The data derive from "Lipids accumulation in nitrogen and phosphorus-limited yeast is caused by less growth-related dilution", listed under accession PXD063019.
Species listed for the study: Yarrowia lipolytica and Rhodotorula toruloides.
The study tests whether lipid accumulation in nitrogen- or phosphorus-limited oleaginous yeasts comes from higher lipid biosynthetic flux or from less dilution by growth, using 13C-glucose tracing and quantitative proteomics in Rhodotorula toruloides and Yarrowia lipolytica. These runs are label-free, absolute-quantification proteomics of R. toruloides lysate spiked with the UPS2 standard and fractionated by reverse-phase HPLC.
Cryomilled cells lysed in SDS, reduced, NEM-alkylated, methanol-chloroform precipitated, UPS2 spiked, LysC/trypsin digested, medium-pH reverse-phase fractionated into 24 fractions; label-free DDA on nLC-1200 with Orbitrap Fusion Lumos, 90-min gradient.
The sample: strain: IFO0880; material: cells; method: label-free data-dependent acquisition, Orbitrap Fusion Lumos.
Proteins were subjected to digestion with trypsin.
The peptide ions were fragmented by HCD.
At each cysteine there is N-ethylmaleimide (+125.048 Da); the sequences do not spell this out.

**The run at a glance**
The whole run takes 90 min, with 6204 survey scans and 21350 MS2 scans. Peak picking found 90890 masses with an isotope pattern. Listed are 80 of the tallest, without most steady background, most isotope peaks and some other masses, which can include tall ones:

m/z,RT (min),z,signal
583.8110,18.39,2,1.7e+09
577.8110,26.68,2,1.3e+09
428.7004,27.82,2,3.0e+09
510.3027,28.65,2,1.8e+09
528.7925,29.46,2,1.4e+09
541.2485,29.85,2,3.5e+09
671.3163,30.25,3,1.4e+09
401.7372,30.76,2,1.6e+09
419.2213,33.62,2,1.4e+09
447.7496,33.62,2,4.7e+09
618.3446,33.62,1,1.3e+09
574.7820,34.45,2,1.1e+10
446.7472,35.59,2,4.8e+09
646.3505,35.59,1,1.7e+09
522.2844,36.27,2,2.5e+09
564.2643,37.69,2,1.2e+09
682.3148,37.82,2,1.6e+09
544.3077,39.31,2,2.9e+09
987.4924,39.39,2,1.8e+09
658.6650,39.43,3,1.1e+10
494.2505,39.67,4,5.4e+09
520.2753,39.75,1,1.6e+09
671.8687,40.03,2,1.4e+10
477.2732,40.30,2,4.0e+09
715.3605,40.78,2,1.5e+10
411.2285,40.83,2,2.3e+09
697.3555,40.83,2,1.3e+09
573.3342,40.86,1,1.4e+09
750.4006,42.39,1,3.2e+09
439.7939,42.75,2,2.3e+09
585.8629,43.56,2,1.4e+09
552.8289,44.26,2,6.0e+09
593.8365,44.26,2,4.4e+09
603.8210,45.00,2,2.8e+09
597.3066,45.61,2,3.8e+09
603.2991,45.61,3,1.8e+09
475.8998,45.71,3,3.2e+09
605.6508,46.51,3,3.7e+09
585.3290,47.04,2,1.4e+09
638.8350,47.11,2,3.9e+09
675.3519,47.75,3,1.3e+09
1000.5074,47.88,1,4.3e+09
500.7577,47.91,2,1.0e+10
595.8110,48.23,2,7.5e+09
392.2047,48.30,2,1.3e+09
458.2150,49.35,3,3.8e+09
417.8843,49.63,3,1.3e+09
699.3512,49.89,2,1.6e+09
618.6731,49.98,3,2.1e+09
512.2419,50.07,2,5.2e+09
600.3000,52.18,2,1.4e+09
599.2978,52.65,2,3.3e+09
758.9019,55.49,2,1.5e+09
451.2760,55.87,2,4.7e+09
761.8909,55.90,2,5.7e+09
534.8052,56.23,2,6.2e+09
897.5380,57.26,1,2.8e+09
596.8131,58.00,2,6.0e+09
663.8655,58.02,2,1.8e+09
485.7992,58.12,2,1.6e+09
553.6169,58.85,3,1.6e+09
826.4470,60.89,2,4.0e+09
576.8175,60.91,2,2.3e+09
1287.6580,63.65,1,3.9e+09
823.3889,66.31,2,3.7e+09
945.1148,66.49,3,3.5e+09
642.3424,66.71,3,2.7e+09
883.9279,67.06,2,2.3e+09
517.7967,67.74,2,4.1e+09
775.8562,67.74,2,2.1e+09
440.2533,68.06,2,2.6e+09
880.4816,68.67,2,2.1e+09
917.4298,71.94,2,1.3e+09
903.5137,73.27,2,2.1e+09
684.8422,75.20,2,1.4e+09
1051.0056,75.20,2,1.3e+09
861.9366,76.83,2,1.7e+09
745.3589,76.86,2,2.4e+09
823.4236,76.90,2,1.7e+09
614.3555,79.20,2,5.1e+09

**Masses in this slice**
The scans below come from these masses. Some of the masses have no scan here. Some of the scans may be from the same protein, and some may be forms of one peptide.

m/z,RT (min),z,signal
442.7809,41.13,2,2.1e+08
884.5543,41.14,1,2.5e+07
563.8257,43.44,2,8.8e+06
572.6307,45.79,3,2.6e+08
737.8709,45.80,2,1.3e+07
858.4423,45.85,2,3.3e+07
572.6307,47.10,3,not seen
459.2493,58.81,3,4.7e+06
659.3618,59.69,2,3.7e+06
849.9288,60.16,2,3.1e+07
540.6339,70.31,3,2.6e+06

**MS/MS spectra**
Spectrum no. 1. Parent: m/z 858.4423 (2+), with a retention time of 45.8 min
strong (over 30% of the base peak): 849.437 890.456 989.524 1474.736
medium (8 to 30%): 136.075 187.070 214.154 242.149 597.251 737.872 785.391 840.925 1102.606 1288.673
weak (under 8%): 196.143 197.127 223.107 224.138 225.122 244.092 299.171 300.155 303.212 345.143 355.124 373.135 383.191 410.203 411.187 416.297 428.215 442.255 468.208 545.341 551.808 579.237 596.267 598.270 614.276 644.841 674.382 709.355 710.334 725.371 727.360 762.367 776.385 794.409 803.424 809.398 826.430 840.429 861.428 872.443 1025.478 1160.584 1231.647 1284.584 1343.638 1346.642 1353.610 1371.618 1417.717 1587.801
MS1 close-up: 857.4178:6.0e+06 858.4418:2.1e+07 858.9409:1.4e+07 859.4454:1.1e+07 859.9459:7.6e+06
Candidate sequences:
- QLGEGELVSEEELRK	0.99
Protein: Large ribosomal subunit protein bL27m (FGENESH: predicted gene_1.686, A0A0K3C8M2)
Peak labels: 849.437 precursor-H2O^2, 890.456 y7, 1474.736 y13, 989.524 y8, 1288.673 y11, 1102.606 y9, 737.872 y13^2, 214.154 a2, 597.251 b6-NH3, 785.391 b14^2, 187.070 int. GE, 242.149 b2, 244.092 int. GEG, 794.409 y14^2, 644.841 y11^2, 1417.717 y12, 1231.647 y10, 674.382 y5, 710.334 b7-NH3, 411.187 b4-NH3, 803.424 y6, 468.208 b5-NH3, 416.297 y3, 225.122 b2-NH3, 709.355 y12^2, 410.203 b4-H2O, 224.138 b2-H2O, 1025.478 b10-NH3, 300.155 int. LGE, 545.341 y4, 826.430 b8, 727.360 b7, 299.171 b3, 596.267 b6-H2O, 303.212 y2, 872.443 y7-H2O, 373.135 int. GEGE, 809.398 b8-NH3, 776.385 b14-H2O^2, 428.215 b4, 614.276 b6, 551.808 y9^2

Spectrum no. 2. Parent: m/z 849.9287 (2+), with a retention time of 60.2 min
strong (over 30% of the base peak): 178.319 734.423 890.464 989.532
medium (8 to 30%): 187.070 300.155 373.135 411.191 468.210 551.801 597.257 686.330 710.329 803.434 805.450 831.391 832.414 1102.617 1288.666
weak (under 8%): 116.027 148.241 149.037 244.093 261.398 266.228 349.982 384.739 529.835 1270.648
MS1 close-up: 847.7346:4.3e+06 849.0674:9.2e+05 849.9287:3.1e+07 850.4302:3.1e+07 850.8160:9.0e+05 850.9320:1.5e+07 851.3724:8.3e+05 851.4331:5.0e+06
Compared with scan 1, this peptide measures about 17.03 Da lighter. Shared peaks include scan 1's y6, y7, y8, y9, y9^2 and y11. Moved by the same mass: that scan's b4 to 411.191, b6 to 597.257, b7 to 710.329.
Candidate sequences:
- [-17.0265]-QLGEGELVSEEELRK	0.90
Protein: Large ribosomal subunit protein bL27m (FGENESH: predicted gene_1.686, A0A0K3C8M2)
Peak labels: 890.464 y7, 989.532 y8, 597.257 b6, 1102.617 y9, 187.070 int. GE, 1288.666 y11, 710.329 b7, 803.434 y6, 411.191 b4, 373.135 int. GEGE, 551.801 y9^2, 300.155 int. LGE, 468.210 b5, 244.093 int. GEG, 1270.648 y11-H2O

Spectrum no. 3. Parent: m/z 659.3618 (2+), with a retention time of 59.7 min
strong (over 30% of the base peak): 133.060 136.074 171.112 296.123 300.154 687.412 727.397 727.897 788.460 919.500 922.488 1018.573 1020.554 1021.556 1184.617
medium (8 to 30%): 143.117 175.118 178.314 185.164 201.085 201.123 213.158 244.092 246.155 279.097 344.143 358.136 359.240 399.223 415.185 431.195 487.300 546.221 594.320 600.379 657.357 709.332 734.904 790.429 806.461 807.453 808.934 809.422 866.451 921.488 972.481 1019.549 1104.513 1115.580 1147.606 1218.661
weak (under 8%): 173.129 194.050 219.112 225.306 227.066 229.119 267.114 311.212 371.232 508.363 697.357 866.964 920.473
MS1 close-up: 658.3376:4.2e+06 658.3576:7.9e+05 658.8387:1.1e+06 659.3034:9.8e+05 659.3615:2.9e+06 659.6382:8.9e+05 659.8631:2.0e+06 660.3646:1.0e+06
Candidate sequences:
- VAEVMTSLQIAR	0.99
Protein: VWFA domain-containing protein (FGENESH: predicted gene_10.282, A0A0K3CIU3)
Peak labels: 919.500 y8, 788.460 y7, 300.154 b3, 1018.573 y9, 171.112 b2, 687.412 y6, 1147.606 y10, 399.223 b4, 600.379 y5, 143.117 a2, 487.300 y4, 359.240 y3, 175.118 y1, 431.195 int. AEVM, 1218.661 y11, 246.155 y2

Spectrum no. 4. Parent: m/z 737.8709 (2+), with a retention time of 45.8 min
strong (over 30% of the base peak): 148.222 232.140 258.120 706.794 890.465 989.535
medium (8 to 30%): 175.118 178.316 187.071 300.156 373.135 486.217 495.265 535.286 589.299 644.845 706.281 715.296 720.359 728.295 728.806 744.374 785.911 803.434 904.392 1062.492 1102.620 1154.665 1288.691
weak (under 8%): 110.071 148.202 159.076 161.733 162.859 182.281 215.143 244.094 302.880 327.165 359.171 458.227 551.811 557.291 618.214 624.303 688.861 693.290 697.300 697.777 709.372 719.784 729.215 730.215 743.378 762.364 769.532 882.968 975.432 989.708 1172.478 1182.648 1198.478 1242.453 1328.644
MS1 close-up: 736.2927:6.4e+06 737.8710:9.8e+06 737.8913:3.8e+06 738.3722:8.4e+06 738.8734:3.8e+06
Against scan 1, this peptide measures about 241.14 Da lighter. Shared peaks include that scan's y6, y7, y8, y9, y9^2, y11 and y11^2. Shifted by that mass: that scan's b4 to 187.071 (b2 here), b6 to 373.135 (b4 here), b7 to 486.217 (b5 here).
Candidate sequences:
- GEGELVSEEELRK	0.99
Protein: Large ribosomal subunit protein bL27m (FGENESH: predicted gene_1.686, A0A0K3C8M2)
Peak labels: 890.465 y7, 989.535 y8, 1102.620 y9, 644.845 y11^2, 187.071 b2, 300.156 int. GEL, 803.434 y6, 373.135 b4, 1288.691 y11, 486.217 b5, 495.265 y8^2, 458.227 a5, 551.811 y9^2, 1328.644 b12, 709.372 y12^2, 244.094 b3, 159.076 a2

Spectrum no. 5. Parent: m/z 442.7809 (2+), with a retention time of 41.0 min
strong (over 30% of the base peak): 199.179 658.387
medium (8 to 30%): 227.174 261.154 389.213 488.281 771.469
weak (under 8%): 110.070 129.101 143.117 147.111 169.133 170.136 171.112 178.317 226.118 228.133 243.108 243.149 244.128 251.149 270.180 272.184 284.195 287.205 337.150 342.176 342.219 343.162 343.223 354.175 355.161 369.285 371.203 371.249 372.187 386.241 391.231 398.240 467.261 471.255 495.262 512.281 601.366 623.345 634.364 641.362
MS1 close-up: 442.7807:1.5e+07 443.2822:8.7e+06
Candidate sequences:
- LIGIVQNK	0.99
Protein: Large ribosomal subunit protein bL27m (FGENESH: predicted gene_1.686, A0A0K3C8M2)
Peak labels: 658.387 y6, 199.179 a2, 488.281 y4, 227.174 b2, 261.154 y2, 771.469 y7, 389.213 y3, 372.187 y3-NH3, 284.195 b3, 270.180 int. GIV, 371.203 y3-H2O, 228.133 int. VQ, 601.366 y5, 171.112 int. IG, 143.117 int. IG-CO, 641.362 y6-NH3, 129.101 y1-H2O, 243.108 int. QN, 398.240 int. GIVQ, 244.128 y2-NH3, 471.255 y4-NH3, 147.111 y1, 342.176 int. VQN, 386.241 y7^2

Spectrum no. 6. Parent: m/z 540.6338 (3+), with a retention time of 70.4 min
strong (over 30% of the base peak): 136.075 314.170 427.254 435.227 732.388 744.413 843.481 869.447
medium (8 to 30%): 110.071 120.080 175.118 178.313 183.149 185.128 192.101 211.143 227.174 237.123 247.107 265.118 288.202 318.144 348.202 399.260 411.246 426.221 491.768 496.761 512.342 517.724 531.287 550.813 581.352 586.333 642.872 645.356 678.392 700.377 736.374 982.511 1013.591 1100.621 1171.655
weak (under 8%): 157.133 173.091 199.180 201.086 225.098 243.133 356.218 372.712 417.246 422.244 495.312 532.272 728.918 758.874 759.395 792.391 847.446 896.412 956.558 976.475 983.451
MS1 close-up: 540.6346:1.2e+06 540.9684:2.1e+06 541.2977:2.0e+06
Candidate sequences:
- YTALASGIVYGIVHR	0.99
Protein: ATP synthase F(0) complex subunit e, mitochondrial (AAT19DRAFT_15880, A0A2T0A539)
Peak labels: 136.075 Imm-Y, 744.413 y6, 843.481 y7, 581.352 y5, 678.392 y13^2, 110.071 Imm-H, 237.123 a2, 586.333 y11^2, 175.118 y1, 1100.621 y10, 318.144 b3-H2O, 1013.591 y9, 247.107 b2-H2O, 642.872 y12^2, 265.118 b2, 1171.655 y11, 411.246 y3, 550.813 y10^2, 422.244 y7^2, 759.395 b8-H2O, 728.918 y14^2, 372.712 y6^2, 956.558 y8

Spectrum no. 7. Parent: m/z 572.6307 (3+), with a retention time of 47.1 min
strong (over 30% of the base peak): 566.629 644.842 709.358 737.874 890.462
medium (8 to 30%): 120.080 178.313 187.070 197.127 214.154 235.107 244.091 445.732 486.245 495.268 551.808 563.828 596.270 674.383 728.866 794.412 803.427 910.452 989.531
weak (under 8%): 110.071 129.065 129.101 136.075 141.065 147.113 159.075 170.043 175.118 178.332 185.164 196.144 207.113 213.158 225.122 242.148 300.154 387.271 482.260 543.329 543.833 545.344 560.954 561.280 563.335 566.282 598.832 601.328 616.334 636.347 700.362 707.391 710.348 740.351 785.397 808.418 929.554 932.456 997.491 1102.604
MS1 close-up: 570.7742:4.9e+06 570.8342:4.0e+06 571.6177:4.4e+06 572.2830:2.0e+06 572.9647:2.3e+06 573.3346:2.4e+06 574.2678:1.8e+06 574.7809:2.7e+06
The same neutral mass as scan 1, at another charge. Recurring here: scan 1's y7, y8, y9, y9^2, y11^2, y12^2, y13^2 and y14^2.
Candidate sequences:
- QLGEGELVSEEELRK	0.99
Protein: Large ribosomal subunit protein bL27m (FGENESH: predicted gene_1.686, A0A0K3C8M2)
Peak labels: 566.629 precursor-H2O^3, 737.874 y13^2, 644.842 y11^2, 890.462 y7, 709.358 y12^2, 445.732 y7^2, 551.808 y9^2, 187.070 int. GE, 989.531 y8, 495.268 y8^2, 214.154 a2, 674.383 y5, 803.427 y6, 596.270 b6-H2O, 794.412 y14^2, 728.866 y13-H2O^2, 244.091 int. GEG, 129.101 y1-H2O, 808.418 b8-H2O, 225.122 b2-NH3, 300.154 int. LGE, 147.113 y1, 159.075 int. GE-CO, 1102.604 y9, 242.148 b2, 710.348 b7-NH3, 185.164 int. LV-CO, 700.362 y12-H2O^2, 545.344 y4, 785.397 b14^2, 616.334 y10^2, 213.158 int. LV

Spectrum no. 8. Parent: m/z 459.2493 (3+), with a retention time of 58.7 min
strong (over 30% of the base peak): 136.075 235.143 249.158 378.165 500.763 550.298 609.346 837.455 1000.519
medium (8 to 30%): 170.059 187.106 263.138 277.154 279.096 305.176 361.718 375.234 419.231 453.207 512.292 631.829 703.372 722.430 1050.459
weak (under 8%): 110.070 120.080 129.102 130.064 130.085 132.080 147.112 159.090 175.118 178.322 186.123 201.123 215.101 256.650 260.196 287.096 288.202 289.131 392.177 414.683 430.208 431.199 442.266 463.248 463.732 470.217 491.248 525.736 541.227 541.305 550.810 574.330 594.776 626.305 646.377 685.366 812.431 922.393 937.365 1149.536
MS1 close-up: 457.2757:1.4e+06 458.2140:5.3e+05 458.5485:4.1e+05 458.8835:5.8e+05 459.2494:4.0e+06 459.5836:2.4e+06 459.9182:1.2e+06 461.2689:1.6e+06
Candidate sequences:
- IYVYDLPHSLR	0.99
Protein: Exostosin family-domain containing protein (AAT19DRAFT_10105, A0A2S9ZZS1)
Peak labels: 609.346 y5, 136.075 Imm-Y, 249.158 a2, 235.143 int. YV-CO, 1000.519 y8, 837.455 y7, 550.298 y9^2, 500.763 y8^2, 378.165 int. VYD, 722.430 y6, 305.176 y5^2, 277.154 b2, 263.138 int. YV, 631.829 y10^2, 419.231 y7^2, 361.718 y6^2, 375.234 y3, 512.292 y4, 279.096 int. YD, 175.118 y1, 110.070 Imm-H, 256.650 y4^2, 541.227 int. YVYD, 201.123 int. SL, 491.248 int. VYDL, 288.202 y2

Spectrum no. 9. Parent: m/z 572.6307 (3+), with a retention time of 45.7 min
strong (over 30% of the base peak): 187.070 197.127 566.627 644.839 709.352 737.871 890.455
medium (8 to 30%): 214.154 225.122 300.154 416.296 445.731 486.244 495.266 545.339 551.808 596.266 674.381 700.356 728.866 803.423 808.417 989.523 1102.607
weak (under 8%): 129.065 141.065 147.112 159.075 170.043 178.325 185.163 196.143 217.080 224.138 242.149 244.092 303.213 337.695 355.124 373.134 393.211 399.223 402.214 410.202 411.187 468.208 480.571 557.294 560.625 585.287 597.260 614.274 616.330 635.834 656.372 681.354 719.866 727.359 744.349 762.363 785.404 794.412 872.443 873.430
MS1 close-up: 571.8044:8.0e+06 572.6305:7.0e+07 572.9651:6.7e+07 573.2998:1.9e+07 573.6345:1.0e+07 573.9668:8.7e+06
The same precursor as scan 7. The peaks in common include scan 7's y8, y8^2, y9, y9^2, y10^2, y11^2, y13^2 and y14^2.
Candidate sequences:
- QLGEGELVSEEELRK	0.99
Protein: Large ribosomal subunit protein bL27m (FGENESH: predicted gene_1.686, A0A0K3C8M2)
Peak labels: 890.455 y7, 566.627 precursor-H2O^3, 737.871 y13^2, 644.839 y11^2, 187.070 int. GE, 989.523 y8, 445.731 y7^2, 596.266 b6-H2O, 214.154 a2, 674.381 y5, 803.423 y6, 495.266 y8^2, 551.808 y9^2, 225.122 b2-NH3, 300.154 int. LGE, 545.339 y4, 1102.607 y9, 808.417 b8-H2O, 728.866 y13-H2O^2, 416.296 y3, 700.356 y12-H2O^2, 794.412 y14^2, 244.092 int. GEG, 159.075 int. GE-CO, 872.443 y7-H2O, 616.330 y10^2, 242.149 b2, 373.134 int. GEGE, 411.187 b4-NH3, 224.138 b2-H2O, 468.208 b5-NH3, 873.430 y7-NH3, 217.080 int. SE, 727.359 b7, 393.211 y6-H2O^2, 147.112 y1, 303.213 y2, 635.834 y11-H2O^2, 410.202 b4-H2O, 337.695 y5^2, 399.223 int. GELV, 402.214 y6^2, 656.372 y5-H2O, 614.274 b6

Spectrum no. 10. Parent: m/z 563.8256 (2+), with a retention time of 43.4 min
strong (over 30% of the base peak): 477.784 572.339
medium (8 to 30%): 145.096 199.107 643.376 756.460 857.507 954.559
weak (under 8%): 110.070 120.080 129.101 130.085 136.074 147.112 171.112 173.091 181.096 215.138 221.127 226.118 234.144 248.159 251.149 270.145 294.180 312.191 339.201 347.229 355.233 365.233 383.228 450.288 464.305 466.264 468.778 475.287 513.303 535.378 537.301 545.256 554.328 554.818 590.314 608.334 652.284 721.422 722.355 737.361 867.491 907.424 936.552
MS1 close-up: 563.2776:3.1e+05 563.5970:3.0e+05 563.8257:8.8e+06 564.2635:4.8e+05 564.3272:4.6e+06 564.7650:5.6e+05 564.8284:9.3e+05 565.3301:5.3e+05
Candidate sequences:
- TAPTLAPGALSK	0.99
Protein: DNA polymerase epsilon subunit B (AAT19DRAFT_9567, A0A2T0A2I7)
Peak labels: 477.784 y10^2, 572.339 y6, 756.460 y8, 643.376 y7, 954.559 y10, 857.507 y9, 199.107 int. PT, 145.096 a2, 468.778 y10-H2O^2, 383.228 int. APTL, 171.112 int. PT-CO, 173.091 b2, 294.180 int. PTL-H2O, 312.191 int. PTL, 181.096 int. PT-H2O, 234.144 y2, 129.101 y1-H2O, 147.112 y1, 475.287 y5, 466.264 b5-H2O, 347.229 y3, 936.552 y10-H2O, 554.328 y6-H2O, 537.301 b6-H2O, 339.201 int. LAPG, 554.818 precursor-H2O^2, 513.303 y11^2, 130.085 y1-NH3, 215.138 int. TL, 226.118 int. APG, 270.145 b3

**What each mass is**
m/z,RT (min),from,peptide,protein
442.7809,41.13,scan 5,LIGIVQNK,Large ribosomal subunit protein bL27m (A0A0K3C8M2)
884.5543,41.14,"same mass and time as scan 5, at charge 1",LIGIVQNK,Large ribosomal subunit protein bL27m (A0A0K3C8M2)
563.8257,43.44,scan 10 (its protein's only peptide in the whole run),TAPTLAPGALSK,DNA polymerase epsilon subunit B (A0A2T0A2I7) (rests on one peptide)
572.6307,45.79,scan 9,QLGEGELVSEEELRK,Large ribosomal subunit protein bL27m (A0A0K3C8M2)
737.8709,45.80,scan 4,GEGELVSEEELRK,Large ribosomal subunit protein bL27m (A0A0K3C8M2)
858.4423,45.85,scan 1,QLGEGELVSEEELRK,Large ribosomal subunit protein bL27m (A0A0K3C8M2)
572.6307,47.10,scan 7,QLGEGELVSEEELRK,Large ribosomal subunit protein bL27m (A0A0K3C8M2)
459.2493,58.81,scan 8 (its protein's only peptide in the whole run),IYVYDLPHSLR,Exostosin family-domain containing protein (A0A2S9ZZS1) (rests on one peptide)
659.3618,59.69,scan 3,VAEVMTSLQIAR,VWFA domain-containing protein (A0A0K3CIU3)
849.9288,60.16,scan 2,[-17.0265]-QLGEGELVSEEELRK,Large ribosomal subunit protein bL27m (A0A0K3C8M2)
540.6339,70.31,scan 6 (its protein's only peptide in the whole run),YTALASGIVYGIVHR,"ATP synthase F(0) complex subunit e, mitochondrial (A0A2T0A539) (rests on one peptide)"

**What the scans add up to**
- Scans 1, 2, 4, 5, 7 and 9: 3 peptides of Large ribosomal subunit protein bL27m (FGENESH: predicted gene_1.686, A0A0K3C8M2). These scans cover residues 117-124 and 163-177 of its 197 residues.